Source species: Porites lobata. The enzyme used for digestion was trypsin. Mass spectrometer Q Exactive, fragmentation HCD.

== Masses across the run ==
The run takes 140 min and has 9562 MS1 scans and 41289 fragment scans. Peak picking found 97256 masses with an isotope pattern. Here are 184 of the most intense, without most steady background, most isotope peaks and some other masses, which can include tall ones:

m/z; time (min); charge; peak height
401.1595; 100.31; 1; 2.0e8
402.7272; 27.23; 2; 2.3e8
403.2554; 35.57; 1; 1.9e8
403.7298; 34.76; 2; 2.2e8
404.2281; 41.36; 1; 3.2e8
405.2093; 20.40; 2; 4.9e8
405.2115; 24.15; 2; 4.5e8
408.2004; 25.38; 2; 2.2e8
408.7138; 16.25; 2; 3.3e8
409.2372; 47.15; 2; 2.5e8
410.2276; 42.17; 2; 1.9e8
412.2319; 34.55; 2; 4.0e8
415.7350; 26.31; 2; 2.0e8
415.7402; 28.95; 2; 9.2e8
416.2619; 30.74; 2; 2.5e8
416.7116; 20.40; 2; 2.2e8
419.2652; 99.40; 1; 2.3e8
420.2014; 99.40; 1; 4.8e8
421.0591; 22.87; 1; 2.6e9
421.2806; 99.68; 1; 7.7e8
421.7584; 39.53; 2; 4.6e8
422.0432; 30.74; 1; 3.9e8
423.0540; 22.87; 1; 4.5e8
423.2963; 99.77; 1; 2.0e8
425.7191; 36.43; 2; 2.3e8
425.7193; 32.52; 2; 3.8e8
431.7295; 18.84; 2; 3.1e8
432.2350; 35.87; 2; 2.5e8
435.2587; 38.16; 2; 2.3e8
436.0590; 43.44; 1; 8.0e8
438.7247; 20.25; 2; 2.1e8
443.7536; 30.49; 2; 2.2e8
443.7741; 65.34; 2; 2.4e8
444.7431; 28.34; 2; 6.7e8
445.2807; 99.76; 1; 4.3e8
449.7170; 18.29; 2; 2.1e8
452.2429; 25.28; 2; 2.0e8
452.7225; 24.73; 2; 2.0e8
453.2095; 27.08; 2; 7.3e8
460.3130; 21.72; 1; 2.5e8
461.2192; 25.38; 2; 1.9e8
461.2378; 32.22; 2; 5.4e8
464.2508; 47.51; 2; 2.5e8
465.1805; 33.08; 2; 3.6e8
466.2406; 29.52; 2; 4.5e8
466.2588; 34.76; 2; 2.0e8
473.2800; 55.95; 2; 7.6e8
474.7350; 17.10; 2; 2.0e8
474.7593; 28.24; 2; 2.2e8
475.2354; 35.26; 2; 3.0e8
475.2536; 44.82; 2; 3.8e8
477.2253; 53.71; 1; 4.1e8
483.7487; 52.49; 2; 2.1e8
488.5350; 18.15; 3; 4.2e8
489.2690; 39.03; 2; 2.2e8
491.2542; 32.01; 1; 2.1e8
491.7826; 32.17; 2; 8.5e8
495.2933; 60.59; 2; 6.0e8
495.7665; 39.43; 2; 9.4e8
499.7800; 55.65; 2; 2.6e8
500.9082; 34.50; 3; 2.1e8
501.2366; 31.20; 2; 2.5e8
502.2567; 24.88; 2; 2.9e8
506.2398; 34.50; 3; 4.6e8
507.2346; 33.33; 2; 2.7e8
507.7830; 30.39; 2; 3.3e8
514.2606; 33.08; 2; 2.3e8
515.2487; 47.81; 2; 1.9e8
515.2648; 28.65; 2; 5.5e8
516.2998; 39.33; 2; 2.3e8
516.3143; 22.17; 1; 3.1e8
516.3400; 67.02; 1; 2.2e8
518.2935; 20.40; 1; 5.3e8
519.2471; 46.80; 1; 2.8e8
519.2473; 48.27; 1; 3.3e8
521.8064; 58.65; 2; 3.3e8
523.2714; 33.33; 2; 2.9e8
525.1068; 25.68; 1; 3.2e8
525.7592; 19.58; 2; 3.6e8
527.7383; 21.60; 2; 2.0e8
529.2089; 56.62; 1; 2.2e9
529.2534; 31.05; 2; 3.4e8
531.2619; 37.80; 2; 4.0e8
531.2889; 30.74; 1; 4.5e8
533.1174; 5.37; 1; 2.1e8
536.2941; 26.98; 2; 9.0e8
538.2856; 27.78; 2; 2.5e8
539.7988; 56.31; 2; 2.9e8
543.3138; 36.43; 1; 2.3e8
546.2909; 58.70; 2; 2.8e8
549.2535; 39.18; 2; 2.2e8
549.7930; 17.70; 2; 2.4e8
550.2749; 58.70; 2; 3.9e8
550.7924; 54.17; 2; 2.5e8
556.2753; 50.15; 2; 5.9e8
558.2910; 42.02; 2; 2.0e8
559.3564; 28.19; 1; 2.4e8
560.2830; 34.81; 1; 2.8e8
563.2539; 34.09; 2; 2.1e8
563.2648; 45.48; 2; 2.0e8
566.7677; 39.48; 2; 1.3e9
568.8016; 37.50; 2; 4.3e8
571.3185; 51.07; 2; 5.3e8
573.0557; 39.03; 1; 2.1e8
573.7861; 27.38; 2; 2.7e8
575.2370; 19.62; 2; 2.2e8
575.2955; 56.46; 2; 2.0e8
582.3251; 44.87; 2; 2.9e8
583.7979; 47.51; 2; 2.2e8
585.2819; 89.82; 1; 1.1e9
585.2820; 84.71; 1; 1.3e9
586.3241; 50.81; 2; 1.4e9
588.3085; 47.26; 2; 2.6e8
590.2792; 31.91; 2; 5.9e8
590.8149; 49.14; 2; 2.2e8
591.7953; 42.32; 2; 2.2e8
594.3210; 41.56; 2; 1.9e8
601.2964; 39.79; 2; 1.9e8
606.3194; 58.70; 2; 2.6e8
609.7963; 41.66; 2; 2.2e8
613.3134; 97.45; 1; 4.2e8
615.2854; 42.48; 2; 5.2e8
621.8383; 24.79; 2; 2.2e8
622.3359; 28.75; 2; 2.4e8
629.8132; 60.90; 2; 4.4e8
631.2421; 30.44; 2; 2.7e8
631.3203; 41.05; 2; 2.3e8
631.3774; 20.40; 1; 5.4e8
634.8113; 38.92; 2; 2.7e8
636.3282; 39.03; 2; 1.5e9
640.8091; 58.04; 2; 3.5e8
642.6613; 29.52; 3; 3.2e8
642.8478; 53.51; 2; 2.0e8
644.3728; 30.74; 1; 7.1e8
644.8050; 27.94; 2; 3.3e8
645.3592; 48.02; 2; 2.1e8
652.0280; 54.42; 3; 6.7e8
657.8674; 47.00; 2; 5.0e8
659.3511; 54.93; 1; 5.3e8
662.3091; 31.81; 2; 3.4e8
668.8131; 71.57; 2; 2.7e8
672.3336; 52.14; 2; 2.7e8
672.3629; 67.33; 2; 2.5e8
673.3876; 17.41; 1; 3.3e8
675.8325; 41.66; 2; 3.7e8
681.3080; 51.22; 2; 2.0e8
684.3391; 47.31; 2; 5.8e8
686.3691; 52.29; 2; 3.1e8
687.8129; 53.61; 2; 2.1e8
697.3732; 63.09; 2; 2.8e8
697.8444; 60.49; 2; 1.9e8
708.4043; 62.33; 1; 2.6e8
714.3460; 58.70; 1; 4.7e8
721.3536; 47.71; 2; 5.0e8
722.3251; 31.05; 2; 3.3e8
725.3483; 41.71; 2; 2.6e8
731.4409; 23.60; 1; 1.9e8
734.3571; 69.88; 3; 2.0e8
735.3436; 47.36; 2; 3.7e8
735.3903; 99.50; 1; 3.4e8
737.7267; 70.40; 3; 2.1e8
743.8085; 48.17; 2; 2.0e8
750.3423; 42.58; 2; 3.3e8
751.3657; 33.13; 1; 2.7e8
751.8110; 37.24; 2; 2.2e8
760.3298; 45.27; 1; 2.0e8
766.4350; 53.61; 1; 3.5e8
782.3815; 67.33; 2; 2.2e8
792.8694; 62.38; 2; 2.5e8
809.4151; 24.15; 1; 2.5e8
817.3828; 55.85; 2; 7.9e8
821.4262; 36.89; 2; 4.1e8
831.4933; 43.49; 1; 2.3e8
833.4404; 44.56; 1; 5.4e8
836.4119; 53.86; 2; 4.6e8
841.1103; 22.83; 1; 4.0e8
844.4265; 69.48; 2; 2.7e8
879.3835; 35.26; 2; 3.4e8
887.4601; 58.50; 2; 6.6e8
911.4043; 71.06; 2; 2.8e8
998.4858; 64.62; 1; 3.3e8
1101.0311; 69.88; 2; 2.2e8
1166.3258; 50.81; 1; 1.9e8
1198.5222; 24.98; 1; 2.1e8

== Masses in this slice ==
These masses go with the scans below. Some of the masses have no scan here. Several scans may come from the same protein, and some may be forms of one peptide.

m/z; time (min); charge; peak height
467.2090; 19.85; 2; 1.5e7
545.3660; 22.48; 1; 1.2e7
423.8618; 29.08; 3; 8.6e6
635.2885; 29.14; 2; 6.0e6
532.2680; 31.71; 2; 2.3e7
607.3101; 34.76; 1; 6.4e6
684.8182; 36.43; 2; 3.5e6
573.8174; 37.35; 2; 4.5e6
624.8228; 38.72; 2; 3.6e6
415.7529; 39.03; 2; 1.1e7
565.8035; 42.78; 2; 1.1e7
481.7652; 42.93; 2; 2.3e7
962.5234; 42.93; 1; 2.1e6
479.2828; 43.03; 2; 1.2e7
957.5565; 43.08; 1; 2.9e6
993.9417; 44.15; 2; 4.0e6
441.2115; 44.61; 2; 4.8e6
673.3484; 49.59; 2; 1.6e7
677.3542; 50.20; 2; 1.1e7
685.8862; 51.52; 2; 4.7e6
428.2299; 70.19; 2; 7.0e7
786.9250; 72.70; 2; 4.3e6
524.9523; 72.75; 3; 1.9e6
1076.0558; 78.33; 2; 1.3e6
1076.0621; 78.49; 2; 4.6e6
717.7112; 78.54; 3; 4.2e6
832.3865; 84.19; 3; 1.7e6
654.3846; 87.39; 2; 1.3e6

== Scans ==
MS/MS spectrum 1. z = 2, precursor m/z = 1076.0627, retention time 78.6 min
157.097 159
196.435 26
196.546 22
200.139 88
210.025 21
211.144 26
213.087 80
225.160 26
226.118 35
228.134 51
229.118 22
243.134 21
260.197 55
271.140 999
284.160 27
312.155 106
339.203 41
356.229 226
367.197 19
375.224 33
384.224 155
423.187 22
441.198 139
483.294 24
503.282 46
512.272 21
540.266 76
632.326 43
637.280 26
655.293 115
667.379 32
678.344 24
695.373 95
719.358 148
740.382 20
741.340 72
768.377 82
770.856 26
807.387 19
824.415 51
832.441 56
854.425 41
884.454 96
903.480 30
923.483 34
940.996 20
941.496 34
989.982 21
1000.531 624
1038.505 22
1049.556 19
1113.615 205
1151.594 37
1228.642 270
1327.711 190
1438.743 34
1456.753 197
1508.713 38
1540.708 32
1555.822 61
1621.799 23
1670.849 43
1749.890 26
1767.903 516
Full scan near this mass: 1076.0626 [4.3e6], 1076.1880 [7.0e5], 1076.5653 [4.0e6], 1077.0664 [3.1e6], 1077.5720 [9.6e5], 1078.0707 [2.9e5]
Peptide candidates:
  GVNLPDVEVDLPALSEQDIK	0.99
Marked peaks: {"157.097": "b_2+", "200.139": "internal NL-CO", "211.144": "internal LP", "213.087": "internal PD", "228.134": "internal NL", "229.118": "internal VE", "260.197": "y_2+", "271.140": "b_3+", "312.155": "internal PDV", "356.229": "a_4+", "367.197": "b_4-NH3+", "375.224": "y_3+", "384.224": "b_4+", "441.198": "internal PDVE", "503.282": "y_4+", "540.266": "internal PDVEV", "632.326": "y_5+", "655.293": "internal PDVEVD", "667.379": "a_7+", "678.344": "b_7-NH3+", "695.373": "b_7+", "719.358": "y_6+", "807.387": "b_8-NH3+", "824.415": "b_8+", "832.441": "y_7+", "884.454": "y_16++", "903.480": "y_8+", "923.483": "b_9+", "940.996": "y_17++", "941.496": "y_17++ M+1", "1000.531": "y_9+", "1038.505": "b_10+", "1113.615": "y_10+", "1151.594": "b_11+", "1228.642": "y_11+", "1327.711": "y_12+", "1438.743": "y_13-H2O+", "1456.753": "y_13+", "1555.822": "y_14+", "1670.849": "y_15+", "1749.890": "y_16-H2O+", "1767.903": "y_16+"}

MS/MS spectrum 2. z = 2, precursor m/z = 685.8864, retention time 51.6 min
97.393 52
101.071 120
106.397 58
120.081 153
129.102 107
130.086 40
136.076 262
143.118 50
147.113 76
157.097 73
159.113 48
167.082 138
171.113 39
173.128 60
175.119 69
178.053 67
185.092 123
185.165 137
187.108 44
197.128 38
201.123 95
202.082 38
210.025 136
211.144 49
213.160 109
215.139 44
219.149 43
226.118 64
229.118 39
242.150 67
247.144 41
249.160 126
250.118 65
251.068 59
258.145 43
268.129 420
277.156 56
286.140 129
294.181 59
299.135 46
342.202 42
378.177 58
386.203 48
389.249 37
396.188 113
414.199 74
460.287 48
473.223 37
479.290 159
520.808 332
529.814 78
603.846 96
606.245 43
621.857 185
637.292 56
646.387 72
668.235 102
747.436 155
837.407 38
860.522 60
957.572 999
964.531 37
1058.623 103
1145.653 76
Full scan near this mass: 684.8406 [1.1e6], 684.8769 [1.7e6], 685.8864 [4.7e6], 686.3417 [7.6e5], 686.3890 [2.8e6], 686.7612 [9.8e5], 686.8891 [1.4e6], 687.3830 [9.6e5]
Peptide candidates:
  GAPSTPLTSVAITR	0.99
Marked peaks: {"101.071": "a_2+", "143.118": "internal VA-CO", "157.097": "internal PS-CO", "159.113": "internal SV-CO", "167.082": "internal PS-H2O", "171.113": "internal VA", "175.119": "y_1+", "185.092": "internal PS", "187.108": "internal SV", "197.128": "internal LT-H2O", "211.144": "internal PL", "215.139": "internal LT", "226.118": "b_3+", "258.145": "internal SVA", "268.129": "internal PST-H2O", "286.140": "internal PST", "386.203": "a_5+", "389.249": "y_3+", "396.188": "b_5-H2O+", "414.199": "b_5+", "460.287": "y_4+", "479.290": "y_9++", "520.808": "y_10-H2O++", "529.814": "y_10++", "621.857": "y_12++", "646.387": "y_6+", "747.436": "y_7+", "860.522": "y_8+", "957.572": "y_9+", "1058.623": "y_10+", "1145.653": "y_11+"}

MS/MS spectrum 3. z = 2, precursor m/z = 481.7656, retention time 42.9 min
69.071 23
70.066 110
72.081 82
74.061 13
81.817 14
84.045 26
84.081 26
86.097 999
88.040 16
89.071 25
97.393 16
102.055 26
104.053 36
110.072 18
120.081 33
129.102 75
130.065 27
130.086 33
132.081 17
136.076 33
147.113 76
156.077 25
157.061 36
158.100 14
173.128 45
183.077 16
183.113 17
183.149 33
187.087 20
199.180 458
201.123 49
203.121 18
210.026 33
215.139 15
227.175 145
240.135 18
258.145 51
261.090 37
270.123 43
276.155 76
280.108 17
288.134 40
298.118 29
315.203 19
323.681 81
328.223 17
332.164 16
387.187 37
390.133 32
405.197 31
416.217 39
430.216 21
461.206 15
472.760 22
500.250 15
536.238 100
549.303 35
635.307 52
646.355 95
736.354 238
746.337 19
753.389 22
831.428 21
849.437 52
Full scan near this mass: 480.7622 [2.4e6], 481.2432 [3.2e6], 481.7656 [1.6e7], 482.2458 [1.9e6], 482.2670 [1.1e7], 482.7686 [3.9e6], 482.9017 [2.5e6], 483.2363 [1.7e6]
Peptide candidates:
  ILTVMEEK	0.99
Marked peaks: {"72.081": "imm(V)", "74.061": "imm(T)", "84.045": "imm(E-H2O)", "84.081": "imm(K-NH3)", "86.097": "imm(L/I)", "102.055": "imm(E)", "104.053": "imm(M)", "129.102": "y_1-H2O+", "130.086": "y_1-NH3+", "147.113": "y_1+", "173.128": "internal TV-CO", "183.113": "internal TV-H2O", "199.180": "a_2+", "201.123": "internal TV", "215.139": "internal LT", "227.175": "b_2+", "258.145": "y_2-H2O+", "261.090": "internal ME", "276.155": "y_2+", "328.223": "b_3+", "332.164": "internal TVM", "387.187": "y_3-H2O+", "390.133": "internal MEE", "405.197": "y_3+", "416.217": "y_7-H2O++", "461.206": "internal TVME", "472.760": "parent-H2O++", "536.238": "y_4+", "635.307": "y_5+", "736.354": "y_6+", "831.428": "y_7-H2O+", "849.437": "y_7+"}

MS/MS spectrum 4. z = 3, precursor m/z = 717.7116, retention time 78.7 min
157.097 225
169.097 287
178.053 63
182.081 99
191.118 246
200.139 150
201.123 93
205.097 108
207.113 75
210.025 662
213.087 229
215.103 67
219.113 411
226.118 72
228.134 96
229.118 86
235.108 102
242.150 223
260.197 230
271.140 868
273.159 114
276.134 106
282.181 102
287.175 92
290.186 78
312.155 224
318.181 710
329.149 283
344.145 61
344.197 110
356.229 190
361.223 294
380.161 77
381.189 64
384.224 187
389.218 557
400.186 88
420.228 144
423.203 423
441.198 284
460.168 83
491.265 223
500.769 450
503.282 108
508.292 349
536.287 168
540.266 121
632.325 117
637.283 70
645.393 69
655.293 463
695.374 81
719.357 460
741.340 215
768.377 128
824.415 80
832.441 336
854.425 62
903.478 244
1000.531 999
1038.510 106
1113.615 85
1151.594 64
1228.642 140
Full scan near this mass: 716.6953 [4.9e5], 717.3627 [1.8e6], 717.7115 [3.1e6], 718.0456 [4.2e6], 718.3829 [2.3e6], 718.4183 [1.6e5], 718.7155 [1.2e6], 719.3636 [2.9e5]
The same neutral mass as scan 1, at another charge and at about the same time. Shared peaks include that scan's y_4+, y_5+, y_6+, y_7+, y_8+, y_9+, y_10+ and y_11+.
Peptide candidates:
  GVNLPDVEVDLPALSEQDIK	0.99
Marked peaks: {"157.097": "b_2+", "260.197": "y_2+", "271.140": "b_3+", "282.181": "internal LPA", "312.155": "internal PDV", "344.145": "internal DVE", "356.229": "a_4+", "384.224": "b_4+", "441.198": "internal PDVE", "460.168": "internal SEQD", "500.769": "y_9++", "503.282": "y_4+", "540.266": "internal PDVEV", "632.325": "y_5+", "655.293": "internal PDVEVD", "695.374": "b_7+", "719.357": "y_6+", "824.415": "b_8+", "832.441": "y_7+", "903.478": "y_8+", "1000.531": "y_9+", "1038.510": "b_10+", "1113.615": "y_10+", "1151.594": "b_11+", "1228.642": "y_11+"}

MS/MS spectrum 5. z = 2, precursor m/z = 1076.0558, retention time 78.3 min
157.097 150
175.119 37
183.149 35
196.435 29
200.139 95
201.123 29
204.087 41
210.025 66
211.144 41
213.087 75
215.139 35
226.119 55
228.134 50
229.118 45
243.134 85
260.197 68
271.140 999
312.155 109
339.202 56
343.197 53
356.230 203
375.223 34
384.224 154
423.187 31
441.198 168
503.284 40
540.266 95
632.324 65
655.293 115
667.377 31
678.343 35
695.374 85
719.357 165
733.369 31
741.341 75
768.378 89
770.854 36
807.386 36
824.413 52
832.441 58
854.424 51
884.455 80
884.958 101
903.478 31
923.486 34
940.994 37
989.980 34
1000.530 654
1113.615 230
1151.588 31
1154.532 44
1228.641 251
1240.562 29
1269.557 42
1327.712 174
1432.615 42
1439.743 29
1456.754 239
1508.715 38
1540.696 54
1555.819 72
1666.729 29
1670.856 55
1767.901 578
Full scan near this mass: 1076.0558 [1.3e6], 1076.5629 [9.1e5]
Same precursor as scan 1 and at about the same time. Recurring here: scan 1's y_11+, y_12+, y_13+, y_14+, y_15+, y_16+, y_16++ and y_17++.
Peptide candidates:
  GVNLPDVEVDLPALSEQDIK	0.90
Marked peaks: {"157.097": "b_2+", "183.149": "internal LP-CO", "200.139": "internal NL-CO", "201.123": "internal LS", "211.144": "internal LP", "213.087": "internal PD", "228.134": "internal NL", "229.118": "internal VE", "260.197": "y_2+", "271.140": "b_3+", "312.155": "internal PDV", "356.230": "a_4+", "375.223": "y_3+", "384.224": "b_4+", "441.198": "internal PDVE", "503.284": "y_4+", "540.266": "internal PDVEV", "632.324": "y_5+", "655.293": "internal PDVEVD", "667.377": "a_7+", "678.343": "b_7-NH3+", "695.374": "b_7+", "719.357": "y_6+", "807.386": "b_8-NH3+", "824.413": "b_8+", "832.441": "y_7+", "884.455": "y_16++", "884.958": "y_16++ M+1", "903.478": "y_8+", "923.486": "b_9+", "940.994": "y_17++", "1000.530": "y_9+", "1113.615": "y_10+", "1151.588": "b_11+", "1228.641": "y_11+", "1327.712": "y_12+", "1456.754": "y_13+", "1555.819": "y_14+", "1670.856": "y_15+", "1767.901": "y_16+"}

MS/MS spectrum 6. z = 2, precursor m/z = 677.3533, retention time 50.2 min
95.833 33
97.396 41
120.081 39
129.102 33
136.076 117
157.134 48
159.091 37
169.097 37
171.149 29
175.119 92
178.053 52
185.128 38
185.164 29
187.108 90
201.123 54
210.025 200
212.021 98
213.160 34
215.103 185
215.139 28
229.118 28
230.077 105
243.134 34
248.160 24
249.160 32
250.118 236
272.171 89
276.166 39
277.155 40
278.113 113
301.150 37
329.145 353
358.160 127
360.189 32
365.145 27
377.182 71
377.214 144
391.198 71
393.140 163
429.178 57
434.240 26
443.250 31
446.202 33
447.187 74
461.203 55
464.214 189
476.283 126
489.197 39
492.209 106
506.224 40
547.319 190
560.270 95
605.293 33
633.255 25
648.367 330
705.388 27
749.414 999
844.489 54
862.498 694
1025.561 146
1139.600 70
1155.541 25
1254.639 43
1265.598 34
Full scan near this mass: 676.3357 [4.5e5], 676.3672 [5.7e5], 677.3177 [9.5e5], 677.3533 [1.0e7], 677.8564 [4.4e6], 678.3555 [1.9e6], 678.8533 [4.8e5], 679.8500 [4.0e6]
Peptide candidates:
  VDNYLTTAVTTR	0.99
Marked peaks: {"136.076": "imm(Y)", "175.119": "y_1+", "187.108": "a_2+", "201.123": "internal VT", "215.103": "b_2+", "215.139": "internal LT", "230.077": "internal DN", "249.160": "internal YL-CO", "250.118": "internal NY-CO", "276.166": "y_2+", "277.155": "internal YL", "278.113": "internal NY", "301.150": "a_3+", "329.145": "b_3+", "360.189": "y_3-NH3+", "377.214": "y_3+", "391.198": "internal NYL", "393.140": "internal DNY", "464.214": "a_4+", "476.283": "y_4+", "492.209": "b_4+", "506.224": "internal DNYL", "547.319": "y_5+", "605.293": "b_5+", "648.367": "y_6+", "749.414": "y_7+", "844.489": "y_8-H2O+", "862.498": "y_8+", "1025.561": "y_9+", "1139.600": "y_10+", "1254.639": "y_11+"}

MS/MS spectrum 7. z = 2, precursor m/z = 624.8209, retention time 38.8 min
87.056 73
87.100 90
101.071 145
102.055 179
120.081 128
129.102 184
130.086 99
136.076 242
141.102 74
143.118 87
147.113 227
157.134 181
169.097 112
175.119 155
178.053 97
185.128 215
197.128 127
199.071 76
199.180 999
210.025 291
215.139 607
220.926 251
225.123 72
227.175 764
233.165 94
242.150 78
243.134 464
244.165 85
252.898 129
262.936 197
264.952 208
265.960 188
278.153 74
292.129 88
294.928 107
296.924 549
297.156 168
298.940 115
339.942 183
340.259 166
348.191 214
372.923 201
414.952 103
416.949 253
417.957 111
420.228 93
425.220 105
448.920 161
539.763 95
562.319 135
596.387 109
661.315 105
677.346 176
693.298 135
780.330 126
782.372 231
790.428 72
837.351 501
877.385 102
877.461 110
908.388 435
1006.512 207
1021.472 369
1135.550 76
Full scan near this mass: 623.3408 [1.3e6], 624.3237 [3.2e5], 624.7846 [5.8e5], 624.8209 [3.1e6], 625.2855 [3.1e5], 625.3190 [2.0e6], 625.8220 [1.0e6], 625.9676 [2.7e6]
Peptide candidates:
  IEESIDTSNIK	0.99
Marked peaks: {"87.056": "imm(N)", "102.055": "imm(E)", "129.102": "y_1-H2O+", "130.086": "y_1-NH3+", "147.113": "y_1+", "215.139": "a_2+", "225.123": "b_2-H2O+", "243.134": "b_2+", "562.319": "y_5+", "677.346": "y_6+", "790.428": "y_7+", "877.461": "y_8+", "1006.512": "y_9+", "1135.550": "y_10+"}
Likely co-fragmented peptide: LILAGSGC[Carbamidomethyl]EATR/2 at m/z 624.32, with y_1+ 175.119, b_2+ 227.175, b_3+ 340.259, y_6+ 693.298, y_7+ 780.330, y_8+ 837.351, y_9+ 908.388, y_10+ 1021.472

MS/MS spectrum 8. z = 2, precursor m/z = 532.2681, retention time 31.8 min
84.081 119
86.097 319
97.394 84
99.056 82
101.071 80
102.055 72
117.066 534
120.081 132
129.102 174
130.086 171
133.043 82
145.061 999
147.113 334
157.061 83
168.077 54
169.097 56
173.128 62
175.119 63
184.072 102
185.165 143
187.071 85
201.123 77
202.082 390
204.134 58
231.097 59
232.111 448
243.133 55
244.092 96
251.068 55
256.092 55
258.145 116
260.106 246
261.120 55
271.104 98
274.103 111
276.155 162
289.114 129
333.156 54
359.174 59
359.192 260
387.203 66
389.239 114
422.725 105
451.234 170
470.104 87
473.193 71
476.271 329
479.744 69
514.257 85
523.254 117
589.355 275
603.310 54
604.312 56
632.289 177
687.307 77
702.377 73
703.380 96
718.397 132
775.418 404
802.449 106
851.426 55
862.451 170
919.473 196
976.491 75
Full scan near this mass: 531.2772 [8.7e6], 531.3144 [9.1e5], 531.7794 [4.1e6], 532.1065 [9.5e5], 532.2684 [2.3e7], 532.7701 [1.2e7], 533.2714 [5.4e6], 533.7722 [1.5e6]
Peptide candidates:
  SGGSGELSLEK	0.50
  SGGSGEISLEK	0.50
The I/L forms fit the peaks equally well.
Marked peaks under the best match: {"84.081": "imm(K-NH3)", "86.097": "imm(L/I)", "102.055": "imm(E)", "117.066": "a_2+", "129.102": "y_1-H2O+", "130.086": "y_1-NH3+", "145.061": "b_2+", "147.113": "y_1+", "173.128": "internal LS-CO", "184.072": "b_3-H2O+", "187.071": "internal GE", "201.123": "internal LS", "202.082": "b_3+", "243.133": "internal EL", "256.092": "internal SGE-H2O", "258.145": "y_2-H2O+", "261.120": "a_4+", "271.104": "b_4-H2O+", "274.103": "internal SGE", "276.155": "y_2+", "289.114": "b_4+", "389.239": "y_3+", "422.725": "y_8-H2O++", "451.234": "y_9-H2O++", "476.271": "y_4+", "479.744": "y_10-H2O++", "589.355": "y_5+", "718.397": "y_6+", "775.418": "y_7+", "862.451": "y_8+", "919.473": "y_9+", "976.491": "y_10+"}

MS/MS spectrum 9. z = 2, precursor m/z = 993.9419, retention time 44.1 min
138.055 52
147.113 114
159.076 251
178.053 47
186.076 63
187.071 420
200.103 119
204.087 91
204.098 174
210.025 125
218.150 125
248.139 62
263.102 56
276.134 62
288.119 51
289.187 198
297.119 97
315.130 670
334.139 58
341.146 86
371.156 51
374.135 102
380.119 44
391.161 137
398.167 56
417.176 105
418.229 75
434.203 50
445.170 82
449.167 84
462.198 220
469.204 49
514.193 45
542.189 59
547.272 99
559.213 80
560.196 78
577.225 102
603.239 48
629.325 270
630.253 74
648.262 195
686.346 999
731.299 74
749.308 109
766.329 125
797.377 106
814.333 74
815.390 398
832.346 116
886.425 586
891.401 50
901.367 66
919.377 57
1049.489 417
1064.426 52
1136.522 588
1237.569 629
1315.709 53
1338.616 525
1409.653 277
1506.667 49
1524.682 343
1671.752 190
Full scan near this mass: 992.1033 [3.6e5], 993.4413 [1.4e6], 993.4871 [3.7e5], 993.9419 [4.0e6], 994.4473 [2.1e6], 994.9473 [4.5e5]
Peptide candidates:
  DAQFDATTSYAEGPNEAAK isolated at M+1	0.99
Marked peaks: {"147.113": "y_1+", "159.076": "a_2+", "187.071": "b_2+", "200.103": "internal AQ", "218.150": "y_2+", "248.139": "internal QF-CO", "263.102": "internal FD", "276.134": "internal QF", "288.119": "internal DAT", "289.187": "y_3+", "297.119": "b_3-H2O+", "315.130": "b_3+", "334.139": "internal FDA", "341.146": "internal PNE", "391.161": "internal QFD", "398.167": "internal EGPN", "418.229": "y_4+", "434.203": "a_4+", "445.170": "b_4-NH3+", "462.198": "b_4+", "559.213": "b_5-H2O+", "560.196": "b_5-NH3+", "577.225": "b_5+", "629.325": "y_6+", "630.253": "b_6-H2O+", "648.262": "b_6+", "686.346": "y_7+", "731.299": "b_7-H2O+", "749.308": "b_7+", "797.377": "y_8-H2O+", "815.390": "y_8+", "832.346": "b_8-H2O+", "886.425": "y_9+", "891.401": "y_17-H2O++", "919.377": "b_9-H2O+", "1049.489": "y_10+", "1136.522": "y_11+", "1237.569": "y_12+", "1338.616": "y_13+", "1409.653": "y_14+", "1506.667": "y_15-H2O+", "1524.682": "y_15+", "1671.752": "y_16+"}

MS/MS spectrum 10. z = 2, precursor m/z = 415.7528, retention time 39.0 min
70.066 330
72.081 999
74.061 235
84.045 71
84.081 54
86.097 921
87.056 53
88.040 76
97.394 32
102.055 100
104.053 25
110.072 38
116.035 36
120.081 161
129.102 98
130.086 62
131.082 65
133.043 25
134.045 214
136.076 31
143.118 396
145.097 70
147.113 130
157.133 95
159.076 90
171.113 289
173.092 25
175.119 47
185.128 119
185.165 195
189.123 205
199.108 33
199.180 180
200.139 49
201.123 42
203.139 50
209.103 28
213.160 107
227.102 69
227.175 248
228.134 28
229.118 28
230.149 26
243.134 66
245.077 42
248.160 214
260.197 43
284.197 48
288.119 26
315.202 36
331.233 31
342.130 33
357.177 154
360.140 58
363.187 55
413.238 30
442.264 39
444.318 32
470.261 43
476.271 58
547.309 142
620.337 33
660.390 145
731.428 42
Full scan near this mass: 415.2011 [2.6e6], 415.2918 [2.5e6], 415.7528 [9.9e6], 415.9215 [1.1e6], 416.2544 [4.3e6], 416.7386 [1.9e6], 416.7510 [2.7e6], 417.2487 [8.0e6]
Peptide candidates:
  VAIALDTK	0.99
Marked peaks: {"72.081": "imm(V)", "74.061": "imm(T)", "84.081": "imm(K-NH3)", "86.097": "imm(L/I)", "88.040": "imm(D)", "129.102": "y_1-H2O+", "130.086": "y_1-NH3+", "143.118": "a_2+", "147.113": "y_1+", "157.133": "internal AI-CO", "171.113": "b_2+", "185.128": "internal AI", "201.123": "internal LD-CO", "229.118": "internal LD", "230.149": "y_2-H2O+", "248.160": "y_2+", "284.197": "b_3+", "363.187": "y_3+", "413.238": "internal IALD", "476.271": "y_4+", "547.309": "y_5+", "660.390": "y_6+", "731.428": "y_7+"}

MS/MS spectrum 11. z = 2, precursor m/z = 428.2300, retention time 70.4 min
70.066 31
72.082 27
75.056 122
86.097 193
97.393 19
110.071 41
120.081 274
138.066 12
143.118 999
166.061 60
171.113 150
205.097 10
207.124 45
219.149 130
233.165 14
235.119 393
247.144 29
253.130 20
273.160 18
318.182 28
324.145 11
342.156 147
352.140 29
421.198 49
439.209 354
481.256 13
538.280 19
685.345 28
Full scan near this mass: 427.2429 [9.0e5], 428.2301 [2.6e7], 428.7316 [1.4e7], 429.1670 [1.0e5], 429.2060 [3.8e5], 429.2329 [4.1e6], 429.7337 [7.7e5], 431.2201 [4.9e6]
Peptide candidates: unknown

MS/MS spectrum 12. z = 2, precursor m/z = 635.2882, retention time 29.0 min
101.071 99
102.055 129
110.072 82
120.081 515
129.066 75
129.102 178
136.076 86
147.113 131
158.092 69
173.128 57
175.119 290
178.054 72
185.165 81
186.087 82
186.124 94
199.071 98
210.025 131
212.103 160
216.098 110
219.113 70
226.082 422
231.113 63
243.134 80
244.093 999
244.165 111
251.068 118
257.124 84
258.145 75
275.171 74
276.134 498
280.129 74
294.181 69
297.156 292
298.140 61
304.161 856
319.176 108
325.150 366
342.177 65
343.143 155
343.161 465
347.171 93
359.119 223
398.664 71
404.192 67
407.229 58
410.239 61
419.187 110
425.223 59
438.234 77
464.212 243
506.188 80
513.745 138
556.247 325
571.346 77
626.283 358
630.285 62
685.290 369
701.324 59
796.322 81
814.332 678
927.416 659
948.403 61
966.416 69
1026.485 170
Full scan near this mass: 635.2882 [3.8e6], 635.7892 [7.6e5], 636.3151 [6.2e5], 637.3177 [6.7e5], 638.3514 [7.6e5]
Peptide candidates:
  ENVLEEHDER	0.99
Marked peaks: {"102.055": "a_1+", "110.072": "imm(H)", "158.092": "y_1-NH3+", "175.119": "y_1+", "216.098": "a_2+", "226.082": "b_2-H2O+", "243.134": "internal LE", "244.093": "b_2+", "304.161": "y_2+", "325.150": "b_3-H2O+", "343.161": "b_3+", "398.664": "y_6-H2O++", "419.187": "y_3+", "438.234": "b_4-H2O+", "464.212": "y_7++", "513.745": "y_8++", "556.247": "y_4+", "626.283": "parent-H2O++", "685.290": "y_5+", "796.322": "y_6-H2O+", "814.332": "y_6+", "927.416": "y_7+", "948.403": "b_8-H2O+", "966.416": "b_8+", "1026.485": "y_8+"}

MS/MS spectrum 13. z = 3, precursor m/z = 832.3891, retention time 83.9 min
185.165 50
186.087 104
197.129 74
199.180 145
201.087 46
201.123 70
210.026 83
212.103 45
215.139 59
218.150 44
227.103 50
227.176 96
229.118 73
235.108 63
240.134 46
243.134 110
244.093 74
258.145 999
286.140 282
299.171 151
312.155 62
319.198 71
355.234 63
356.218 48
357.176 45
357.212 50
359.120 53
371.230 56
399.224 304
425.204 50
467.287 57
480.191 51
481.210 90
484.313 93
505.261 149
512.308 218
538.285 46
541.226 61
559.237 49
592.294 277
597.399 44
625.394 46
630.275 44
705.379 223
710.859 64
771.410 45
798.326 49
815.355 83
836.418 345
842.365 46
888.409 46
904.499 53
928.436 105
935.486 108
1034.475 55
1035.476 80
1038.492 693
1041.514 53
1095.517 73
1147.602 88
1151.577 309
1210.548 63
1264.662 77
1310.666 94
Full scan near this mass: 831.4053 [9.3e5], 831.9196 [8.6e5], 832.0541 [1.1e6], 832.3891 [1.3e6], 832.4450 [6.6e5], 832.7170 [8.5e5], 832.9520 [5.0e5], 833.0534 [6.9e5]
Peptide candidates:
  AEGSDVANAILDGADC[Carbamidomethyl]VMLSGETAK isolated at M+1	0.99
Marked peaks: {"201.087": "b_2+", "201.123": "y_2-NH3+", "218.150": "y_2+", "240.134": "internal LSG-H2O", "244.093": "internal DGA", "258.145": "internal LSG", "286.140": "internal DVA", "299.171": "internal NAI", "319.198": "y_3+", "357.176": "internal LDGA", "359.120": "internal DGAD", "399.224": "internal ILDG", "505.261": "y_5+", "541.226": "b_6-H2O+", "559.237": "b_6+", "592.294": "y_6+", "630.275": "b_7+", "705.379": "y_7+", "798.326": "b_9-NH3+", "815.355": "b_9+", "836.418": "y_8+", "928.436": "b_10+", "935.486": "y_9+", "1041.514": "b_11+", "1095.517": "y_10+", "1210.548": "y_11+"}

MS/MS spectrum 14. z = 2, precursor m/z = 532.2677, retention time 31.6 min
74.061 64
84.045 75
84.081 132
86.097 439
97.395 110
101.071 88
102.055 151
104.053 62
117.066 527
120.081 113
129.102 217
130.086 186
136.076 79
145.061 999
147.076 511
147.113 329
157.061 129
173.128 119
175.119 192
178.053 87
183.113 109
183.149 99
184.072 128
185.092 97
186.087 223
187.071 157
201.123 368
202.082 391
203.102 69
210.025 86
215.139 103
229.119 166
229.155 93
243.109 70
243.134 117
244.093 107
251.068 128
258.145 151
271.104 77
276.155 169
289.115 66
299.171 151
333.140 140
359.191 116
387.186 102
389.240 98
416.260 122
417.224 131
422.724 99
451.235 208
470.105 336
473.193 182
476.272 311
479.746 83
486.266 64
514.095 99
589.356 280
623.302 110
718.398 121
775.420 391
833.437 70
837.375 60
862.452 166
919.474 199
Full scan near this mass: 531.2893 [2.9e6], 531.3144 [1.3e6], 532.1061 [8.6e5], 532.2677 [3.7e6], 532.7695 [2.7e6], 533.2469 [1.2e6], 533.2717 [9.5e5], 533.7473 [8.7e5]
Peptide candidates:
  SGGSGELSLEK	0.50
  SGGSGEISLEK	0.50
The I/L forms fit the peaks equally well.
Marked peaks under the best match: {"84.045": "imm(E-H2O)", "84.081": "imm(K-NH3)", "86.097": "imm(L/I)", "102.055": "imm(E)", "117.066": "a_2+", "129.102": "y_1-H2O+", "130.086": "y_1-NH3+", "145.061": "b_2+", "147.113": "y_1+", "173.128": "internal LS-CO", "183.113": "internal LS-H2O", "184.072": "b_3-H2O+", "187.071": "internal GE", "201.123": "internal LS", "202.082": "b_3+", "215.139": "internal EL-CO", "243.134": "internal EL", "258.145": "y_2-H2O+", "271.104": "b_4-H2O+", "276.155": "y_2+", "289.115": "b_4+", "387.186": "internal SGEL", "389.240": "y_3+", "422.724": "y_8-H2O++", "451.235": "y_9-H2O++", "476.272": "y_4+", "479.746": "y_10-H2O++", "589.356": "y_5+", "718.398": "y_6+", "775.420": "y_7+", "862.452": "y_8+", "919.474": "y_9+"}

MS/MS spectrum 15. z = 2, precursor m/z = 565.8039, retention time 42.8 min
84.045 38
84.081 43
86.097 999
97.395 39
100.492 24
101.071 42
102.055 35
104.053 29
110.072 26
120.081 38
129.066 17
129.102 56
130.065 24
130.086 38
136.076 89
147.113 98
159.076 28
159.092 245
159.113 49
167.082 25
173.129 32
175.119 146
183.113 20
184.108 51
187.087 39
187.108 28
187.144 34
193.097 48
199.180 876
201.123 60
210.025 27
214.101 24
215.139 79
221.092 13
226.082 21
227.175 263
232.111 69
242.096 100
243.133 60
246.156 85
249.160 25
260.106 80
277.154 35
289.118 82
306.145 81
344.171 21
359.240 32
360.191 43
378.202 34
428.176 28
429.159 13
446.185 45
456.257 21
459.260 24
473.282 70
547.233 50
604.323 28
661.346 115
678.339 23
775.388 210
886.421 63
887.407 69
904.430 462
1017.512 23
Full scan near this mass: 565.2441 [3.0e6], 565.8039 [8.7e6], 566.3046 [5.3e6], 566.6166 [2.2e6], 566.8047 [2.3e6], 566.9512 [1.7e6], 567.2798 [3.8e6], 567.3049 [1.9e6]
Peptide candidates:
  LIENGMNIAR	0.99
Marked peaks: {"84.045": "imm(E-H2O)", "86.097": "imm(L/I)", "102.055": "imm(E)", "104.053": "imm(M)", "175.119": "y_1+", "199.180": "a_2+", "215.139": "internal IE-CO", "227.175": "b_2+", "243.133": "internal IE", "246.156": "y_2+", "359.240": "y_3+", "456.257": "y_4-NH3+", "473.282": "y_4+", "604.323": "y_5+", "661.346": "y_6+", "775.388": "y_7+", "886.421": "y_8-H2O+", "887.407": "y_8-NH3+", "904.430": "y_8+", "1017.512": "y_9+"}

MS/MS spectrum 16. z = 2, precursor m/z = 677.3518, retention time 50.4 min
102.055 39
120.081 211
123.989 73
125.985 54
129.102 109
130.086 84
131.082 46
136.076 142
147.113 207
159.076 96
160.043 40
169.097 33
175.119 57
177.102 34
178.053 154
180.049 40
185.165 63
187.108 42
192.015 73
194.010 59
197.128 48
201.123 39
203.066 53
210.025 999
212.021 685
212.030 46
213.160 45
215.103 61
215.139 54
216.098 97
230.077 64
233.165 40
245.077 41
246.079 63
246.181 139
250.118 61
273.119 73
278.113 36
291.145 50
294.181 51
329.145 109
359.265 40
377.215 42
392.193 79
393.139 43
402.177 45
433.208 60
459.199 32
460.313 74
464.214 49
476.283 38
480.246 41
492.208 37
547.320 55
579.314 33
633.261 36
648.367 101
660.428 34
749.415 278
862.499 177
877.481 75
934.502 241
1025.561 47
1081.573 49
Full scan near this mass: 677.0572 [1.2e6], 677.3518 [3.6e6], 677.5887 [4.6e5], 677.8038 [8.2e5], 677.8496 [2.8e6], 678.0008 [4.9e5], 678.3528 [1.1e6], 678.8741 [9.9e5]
The same precursor as scan 6 and at about the same time. The peaks in common include scan 6's y_1+, y_3+, y_4+, y_5+, y_6+, y_7+, y_8+ and y_9+.
Peptide candidates:
  VDNYLTTAVTTR	0.99
Marked peaks: {"136.076": "imm(Y)", "175.119": "y_1+", "187.108": "a_2+", "215.103": "b_2+", "329.145": "b_3+", "377.215": "y_3+", "464.214": "a_4+", "476.283": "y_4+", "492.208": "b_4+", "547.320": "y_5+", "648.367": "y_6+", "749.415": "y_7+", "862.499": "y_8+", "1025.561": "y_9+"}

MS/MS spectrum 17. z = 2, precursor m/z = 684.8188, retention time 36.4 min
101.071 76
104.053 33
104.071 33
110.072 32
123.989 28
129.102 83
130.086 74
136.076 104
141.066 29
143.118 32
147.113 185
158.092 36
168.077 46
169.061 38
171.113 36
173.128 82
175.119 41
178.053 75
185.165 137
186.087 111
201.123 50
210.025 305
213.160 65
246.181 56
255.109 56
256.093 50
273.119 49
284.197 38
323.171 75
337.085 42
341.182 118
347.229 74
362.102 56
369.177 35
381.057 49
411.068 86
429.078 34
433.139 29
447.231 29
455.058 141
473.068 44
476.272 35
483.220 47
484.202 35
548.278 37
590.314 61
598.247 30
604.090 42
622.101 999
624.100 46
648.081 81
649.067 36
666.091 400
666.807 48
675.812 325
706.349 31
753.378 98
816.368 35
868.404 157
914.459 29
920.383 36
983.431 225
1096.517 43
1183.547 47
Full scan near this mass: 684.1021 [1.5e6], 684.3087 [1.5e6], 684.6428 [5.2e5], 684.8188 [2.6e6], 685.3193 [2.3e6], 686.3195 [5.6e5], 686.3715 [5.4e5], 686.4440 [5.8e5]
Peptide candidates:
  QGSLDDYNETVK	0.99
Marked peaks: {"101.071": "a_1+", "129.102": "y_1-H2O+", "130.086": "y_1-NH3+", "136.076": "imm(Y)", "147.113": "y_1+", "158.092": "a_2+", "168.077": "b_2-H2O+", "169.061": "b_2-NH3+", "186.087": "b_2+", "246.181": "y_2+", "255.109": "b_3-H2O+", "256.093": "b_3-NH3+", "273.119": "b_3+", "347.229": "y_3+", "369.177": "b_4-NH3+", "476.272": "y_4+", "483.220": "b_5-H2O+", "484.202": "b_5-NH3+", "590.314": "y_5+", "598.247": "b_6-H2O+", "675.812": "parent-H2O++", "753.378": "y_6+", "868.404": "y_7+", "983.431": "y_8+", "1096.517": "y_9+", "1183.547": "y_10+"}

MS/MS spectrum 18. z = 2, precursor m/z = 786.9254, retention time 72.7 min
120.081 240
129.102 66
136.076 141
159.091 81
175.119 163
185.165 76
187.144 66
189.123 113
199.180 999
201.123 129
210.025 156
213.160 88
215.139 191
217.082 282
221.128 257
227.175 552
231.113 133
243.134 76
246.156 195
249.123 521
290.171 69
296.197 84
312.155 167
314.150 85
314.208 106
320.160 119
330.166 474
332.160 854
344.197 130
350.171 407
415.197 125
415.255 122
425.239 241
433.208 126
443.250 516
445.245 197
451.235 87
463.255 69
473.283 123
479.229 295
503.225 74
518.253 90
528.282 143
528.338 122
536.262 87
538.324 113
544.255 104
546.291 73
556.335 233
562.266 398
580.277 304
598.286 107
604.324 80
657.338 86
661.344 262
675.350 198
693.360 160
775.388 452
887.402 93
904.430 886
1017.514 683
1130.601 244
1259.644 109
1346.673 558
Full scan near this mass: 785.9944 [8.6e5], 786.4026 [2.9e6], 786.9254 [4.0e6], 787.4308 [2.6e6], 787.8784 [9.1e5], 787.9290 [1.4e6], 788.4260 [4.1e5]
Compared with scan 15, the neutral mass is about 442.24 Da heavier. Recurring here: that scan's y_1+, y_2+, y_4+, y_5+, y_6+, y_7+, y_8+ and y_9+.
Peptide candidates:
  IISELIENGMNIAR	0.99
Marked peaks: {"175.119": "y_1+", "199.180": "a_2+", "201.123": "internal IS", "215.139": "internal EL-CO", "217.082": "internal SE", "227.175": "b_2+", "243.134": "internal EL", "246.156": "y_2+", "296.197": "b_3-H2O+", "312.155": "internal ISE-H2O", "314.208": "b_3+", "330.166": "internal ISE", "415.255": "a_4+", "425.239": "b_4-H2O+", "443.250": "b_4+", "473.283": "y_4+", "528.338": "a_5+", "538.324": "b_5-H2O+", "556.335": "b_5+", "604.324": "y_5+", "661.344": "y_6+", "775.388": "y_7+", "887.402": "y_8-NH3+", "904.430": "y_8+", "1017.514": "y_9+", "1130.601": "y_10+", "1259.644": "y_11+", "1346.673": "y_12+"}

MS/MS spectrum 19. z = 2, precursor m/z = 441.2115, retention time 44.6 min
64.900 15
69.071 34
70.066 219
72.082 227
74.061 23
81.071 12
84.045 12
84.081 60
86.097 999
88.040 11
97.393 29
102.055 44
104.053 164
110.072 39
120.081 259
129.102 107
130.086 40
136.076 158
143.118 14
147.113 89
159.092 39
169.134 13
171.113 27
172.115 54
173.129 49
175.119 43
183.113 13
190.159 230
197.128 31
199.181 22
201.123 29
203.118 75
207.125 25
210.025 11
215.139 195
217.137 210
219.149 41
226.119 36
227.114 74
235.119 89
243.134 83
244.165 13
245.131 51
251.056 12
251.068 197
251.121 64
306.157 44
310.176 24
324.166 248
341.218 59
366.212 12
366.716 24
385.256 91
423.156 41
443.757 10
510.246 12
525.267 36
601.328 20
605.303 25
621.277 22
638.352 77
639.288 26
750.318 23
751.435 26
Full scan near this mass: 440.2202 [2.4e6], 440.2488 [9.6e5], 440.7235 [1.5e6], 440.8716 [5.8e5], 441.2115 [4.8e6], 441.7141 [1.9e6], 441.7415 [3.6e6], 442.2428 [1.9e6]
Peptide candidates:
  IEEWPHA	0.55
Marked peaks: {"70.066": "imm(P)", "84.045": "imm(E-H2O)", "86.097": "imm(L/I)", "102.055": "imm(E)", "110.072": "imm(H)", "159.092": "imm(W)", "215.139": "a_2+", "227.114": "y_2+", "243.134": "b_2+", "306.157": "y_3-H2O+", "324.166": "y_3+", "510.246": "y_4+", "621.277": "y_5-H2O+", "639.288": "y_5+", "750.318": "y_6-H2O+"}

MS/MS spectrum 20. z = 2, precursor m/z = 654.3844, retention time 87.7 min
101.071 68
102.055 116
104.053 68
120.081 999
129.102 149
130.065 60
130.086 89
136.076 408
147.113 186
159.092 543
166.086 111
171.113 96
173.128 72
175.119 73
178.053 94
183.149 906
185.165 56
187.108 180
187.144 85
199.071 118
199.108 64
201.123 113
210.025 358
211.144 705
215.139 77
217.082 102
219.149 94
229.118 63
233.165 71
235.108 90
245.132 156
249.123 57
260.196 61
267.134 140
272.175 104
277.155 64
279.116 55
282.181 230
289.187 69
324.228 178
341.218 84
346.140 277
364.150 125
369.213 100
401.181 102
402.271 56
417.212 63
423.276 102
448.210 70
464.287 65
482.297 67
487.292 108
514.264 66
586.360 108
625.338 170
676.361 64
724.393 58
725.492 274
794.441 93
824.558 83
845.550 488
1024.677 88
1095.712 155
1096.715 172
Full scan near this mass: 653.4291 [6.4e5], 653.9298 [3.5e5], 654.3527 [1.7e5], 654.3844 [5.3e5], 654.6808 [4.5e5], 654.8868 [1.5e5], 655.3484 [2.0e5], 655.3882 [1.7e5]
Peptide candidates:
  ESFVPILYVLK	0.99
Marked peaks: {"102.055": "a_1+", "120.081": "imm(F)", "129.102": "y_1-H2O+", "130.086": "y_1-NH3+", "136.076": "imm(Y)", "147.113": "y_1+", "199.071": "b_2-H2O+", "217.082": "b_2+", "260.196": "y_2+", "324.228": "internal PIL", "346.140": "b_3-H2O+", "364.150": "b_3+", "423.276": "y_7++", "487.292": "internal PILY", "586.360": "internal PILYV", "845.550": "y_7+"}

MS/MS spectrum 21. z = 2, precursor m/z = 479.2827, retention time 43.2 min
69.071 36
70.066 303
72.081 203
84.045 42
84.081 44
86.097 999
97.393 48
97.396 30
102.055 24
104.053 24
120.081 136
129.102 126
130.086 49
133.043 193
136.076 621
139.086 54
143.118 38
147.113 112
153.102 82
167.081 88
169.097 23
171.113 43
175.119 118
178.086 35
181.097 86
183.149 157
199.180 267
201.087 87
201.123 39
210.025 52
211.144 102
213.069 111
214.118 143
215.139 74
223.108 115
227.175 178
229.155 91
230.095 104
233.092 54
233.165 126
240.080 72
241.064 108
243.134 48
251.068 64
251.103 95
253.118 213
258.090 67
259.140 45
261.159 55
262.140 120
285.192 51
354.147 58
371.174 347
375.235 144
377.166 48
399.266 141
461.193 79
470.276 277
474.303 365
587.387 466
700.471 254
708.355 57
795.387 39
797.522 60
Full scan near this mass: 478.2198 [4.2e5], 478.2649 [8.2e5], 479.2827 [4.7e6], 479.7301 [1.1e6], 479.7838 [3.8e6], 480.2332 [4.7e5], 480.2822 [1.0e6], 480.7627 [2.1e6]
Peptide candidates:
  C[Carbamidomethyl]PIIVVTR	0.99
Marked peaks: {"70.066": "imm(P)", "72.081": "imm(V)", "86.097": "imm(L/I)", "133.043": "a_1+", "175.119": "y_1+", "183.149": "internal PI-CO", "199.180": "internal II-CO", "201.123": "internal VT", "211.144": "internal PI", "227.175": "internal II", "230.095": "a_2+", "240.080": "b_2-H2O+", "258.090": "b_2+", "259.140": "y_2-NH3+", "285.192": "y_5-H2O++", "371.174": "b_3+", "375.235": "y_3+", "399.266": "y_7++", "470.276": "parent-H2O++", "474.303": "y_4+", "587.387": "y_5+", "700.471": "y_6+", "797.522": "y_7+"}

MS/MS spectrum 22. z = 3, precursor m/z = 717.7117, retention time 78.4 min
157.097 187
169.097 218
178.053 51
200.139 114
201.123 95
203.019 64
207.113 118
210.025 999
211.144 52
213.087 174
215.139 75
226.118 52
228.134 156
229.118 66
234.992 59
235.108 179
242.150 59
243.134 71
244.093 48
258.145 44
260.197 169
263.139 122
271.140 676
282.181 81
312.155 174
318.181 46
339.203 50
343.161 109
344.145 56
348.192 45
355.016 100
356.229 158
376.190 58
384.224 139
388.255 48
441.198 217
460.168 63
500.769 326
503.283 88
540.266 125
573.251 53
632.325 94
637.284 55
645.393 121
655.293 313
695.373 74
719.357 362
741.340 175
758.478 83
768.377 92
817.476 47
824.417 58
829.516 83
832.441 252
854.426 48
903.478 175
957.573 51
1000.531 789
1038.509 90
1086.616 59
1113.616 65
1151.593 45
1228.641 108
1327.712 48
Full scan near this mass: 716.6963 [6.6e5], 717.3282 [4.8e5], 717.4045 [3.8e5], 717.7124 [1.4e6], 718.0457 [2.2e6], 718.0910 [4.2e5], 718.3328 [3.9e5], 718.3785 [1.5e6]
The same precursor as scan 4 and at about the same time. Shared peaks include scan 4's y_5+, y_6+, y_7+, y_8+, y_9+, y_9++, y_10+ and y_11+.
Peptide candidates:
  GVNLPDVEVDLPALSEQDIK	0.99
Marked peaks: {"157.097": "b_2+", "169.097": "internal PA", "200.139": "internal NL-CO", "201.123": "internal LS", "211.144": "internal LP", "213.087": "internal PD", "228.134": "internal NL", "229.118": "internal VE", "244.093": "internal QD", "260.197": "y_2+", "271.140": "b_3+", "282.181": "internal LPA", "312.155": "internal PDV", "344.145": "internal DVE", "356.229": "a_4+", "384.224": "b_4+", "441.198": "internal PDVE", "460.168": "internal SEQD", "500.769": "y_9++", "503.283": "y_4+", "540.266": "internal PDVEV", "632.325": "y_5+", "655.293": "internal PDVEVD", "695.373": "b_7+", "719.357": "y_6+", "824.417": "b_8+", "832.441": "y_7+", "903.478": "y_8+", "1000.531": "y_9+", "1038.509": "b_10+", "1113.616": "y_10+", "1151.593": "b_11+", "1228.641": "y_11+", "1327.712": "y_12+"}

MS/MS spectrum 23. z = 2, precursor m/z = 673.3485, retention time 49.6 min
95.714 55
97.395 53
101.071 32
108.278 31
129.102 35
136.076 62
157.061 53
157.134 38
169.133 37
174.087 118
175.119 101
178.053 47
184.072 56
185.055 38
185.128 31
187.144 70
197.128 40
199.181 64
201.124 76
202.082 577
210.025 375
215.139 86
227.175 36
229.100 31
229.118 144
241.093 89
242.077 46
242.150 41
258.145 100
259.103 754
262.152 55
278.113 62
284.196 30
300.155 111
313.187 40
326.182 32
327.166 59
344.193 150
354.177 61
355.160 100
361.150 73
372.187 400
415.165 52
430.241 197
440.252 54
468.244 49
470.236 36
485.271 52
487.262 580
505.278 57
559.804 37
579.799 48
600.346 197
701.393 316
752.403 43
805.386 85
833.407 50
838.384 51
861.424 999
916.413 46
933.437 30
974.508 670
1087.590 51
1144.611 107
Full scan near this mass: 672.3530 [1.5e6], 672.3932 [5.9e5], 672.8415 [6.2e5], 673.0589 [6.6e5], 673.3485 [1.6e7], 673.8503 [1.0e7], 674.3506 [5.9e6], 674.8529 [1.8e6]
Peptide candidates:
  NSGLIC[Carbamidomethyl]TLGPASR	0.99
Marked peaks: {"174.087": "a_2+", "175.119": "y_1+", "184.072": "b_2-H2O+", "185.055": "b_2-NH3+", "187.144": "internal TL-CO", "197.128": "internal TL-H2O", "199.181": "internal LI-CO", "202.082": "b_2+", "215.139": "internal TL", "227.175": "internal LI", "241.093": "b_3-H2O+", "242.077": "b_3-NH3+", "258.145": "internal SGL", "259.103": "b_3+", "262.152": "y_2+", "284.196": "internal GLI", "344.193": "a_4+", "354.177": "b_4-H2O+", "355.160": "b_4-NH3+", "372.187": "b_4+", "430.241": "y_4+", "468.244": "b_5-NH3+", "470.236": "y_5-NH3+", "485.271": "b_5+", "487.262": "y_5+", "600.346": "y_6+", "701.393": "y_7+", "861.424": "y_8+", "974.508": "y_9+", "1087.590": "y_10+", "1144.611": "y_11+"}

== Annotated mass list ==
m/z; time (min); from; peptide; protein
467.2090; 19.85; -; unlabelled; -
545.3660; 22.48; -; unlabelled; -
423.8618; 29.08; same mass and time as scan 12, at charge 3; ENVLEEHDER; Pyruvate kinase (A0ABN8PJ96)
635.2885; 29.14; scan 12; ENVLEEHDER; Pyruvate kinase (A0ABN8PJ96)
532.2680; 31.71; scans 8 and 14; SGGSGELSLEK (I or L uncertain); Pyruvate kinase (A0ABN8PJ96)
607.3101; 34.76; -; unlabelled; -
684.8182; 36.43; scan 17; QGSLDDYNETVK; aldehyde dehydrogenase (NAD(+)) (A0ABN8N4F6)
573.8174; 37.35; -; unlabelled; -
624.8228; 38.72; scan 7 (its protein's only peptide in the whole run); IEESIDTSNIK; RRM domain-containing protein (A0ABN8N345) (rests on one peptide)
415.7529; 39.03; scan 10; VAIALDTK; Pyruvate kinase (A0ABN8PJ96)
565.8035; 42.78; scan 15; LIENGMNIAR; Pyruvate kinase (A0ABN8PJ96)
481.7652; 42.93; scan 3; ILTVMEEK; Pyruvate kinase (A0ABN8PJ96)
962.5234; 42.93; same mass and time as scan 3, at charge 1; ILTVMEEK; Pyruvate kinase (A0ABN8PJ96)
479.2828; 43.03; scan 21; C[Carbamidomethyl]PIIVVTR; Pyruvate kinase (A0ABN8PJ96)
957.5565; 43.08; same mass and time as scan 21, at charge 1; C[Carbamidomethyl]PIIVVTR; Pyruvate kinase (A0ABN8PJ96)
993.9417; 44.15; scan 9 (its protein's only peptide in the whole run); DAQFDATTSYAEGPNEAAK isolated at M+1; Uncharacterized protein (A0ABN8Q5P0) (rests on one peptide)
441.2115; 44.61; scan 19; IEEWPHA (uncertain); Pyruvate kinase (A0ABN8PJ96), if the peptide is right
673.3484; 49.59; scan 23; NSGLIC[Carbamidomethyl]TLGPASR; Pyruvate kinase (A0ABN8PJ96)
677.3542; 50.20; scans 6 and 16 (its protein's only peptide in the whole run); VDNYLTTAVTTR; Uncharacterized protein (A0ABN8Q5P0) (rests on one peptide)
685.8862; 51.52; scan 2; GAPSTPLTSVAITR; aldehyde dehydrogenase (NAD(+)) (A0ABN8N4F6)
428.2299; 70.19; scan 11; unlabelled; -
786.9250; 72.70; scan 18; IISELIENGMNIAR; Pyruvate kinase (A0ABN8PJ96)
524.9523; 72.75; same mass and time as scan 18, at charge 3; IISELIENGMNIAR; Pyruvate kinase (A0ABN8PJ96)
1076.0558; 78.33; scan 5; GVNLPDVEVDLPALSEQDIK; Pyruvate kinase (A0ABN8PJ96)
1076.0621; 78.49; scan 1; GVNLPDVEVDLPALSEQDIK; Pyruvate kinase (A0ABN8PJ96)
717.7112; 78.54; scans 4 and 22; GVNLPDVEVDLPALSEQDIK; Pyruvate kinase (A0ABN8PJ96)
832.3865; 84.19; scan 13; AEGSDVANAILDGADC[Carbamidomethyl]VMLSGETAK isolated at M+1; Pyruvate kinase (A0ABN8PJ96)
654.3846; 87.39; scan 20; ESFVPILYVLK; aldehyde dehydrogenase (NAD(+)) (A0ABN8N4F6)

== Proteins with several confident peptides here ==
- Scans 1, 3, 4, 5, 8, 10, 12, 13, 14, 15, 18, 21, 22 and 23: 10 peptides of Pyruvate kinase (PLOB_00042283, A0ABN8PJ96). These scans cover residues 47-59, 63-76, 106-113, 124-134, 206-225, 341-365, 446-453, 478-487 and 525-532 of its 555 residues. Scan 19 may belong here too.
- Scans 2, 17 and 20: 3 peptides of aldehyde dehydrogenase (NAD(+)) (PLOB_00000867, A0ABN8N4F6). These scans cover residues 85-96, 222-235 and 430-440 of its 542 residues.
- Scans 6, 9 and 16: 2 peptides of Uncharacterized protein (PLOB_00002346, A0ABN8Q5P0). These scans cover residues 297-315 and 410-421 of its 454 residues.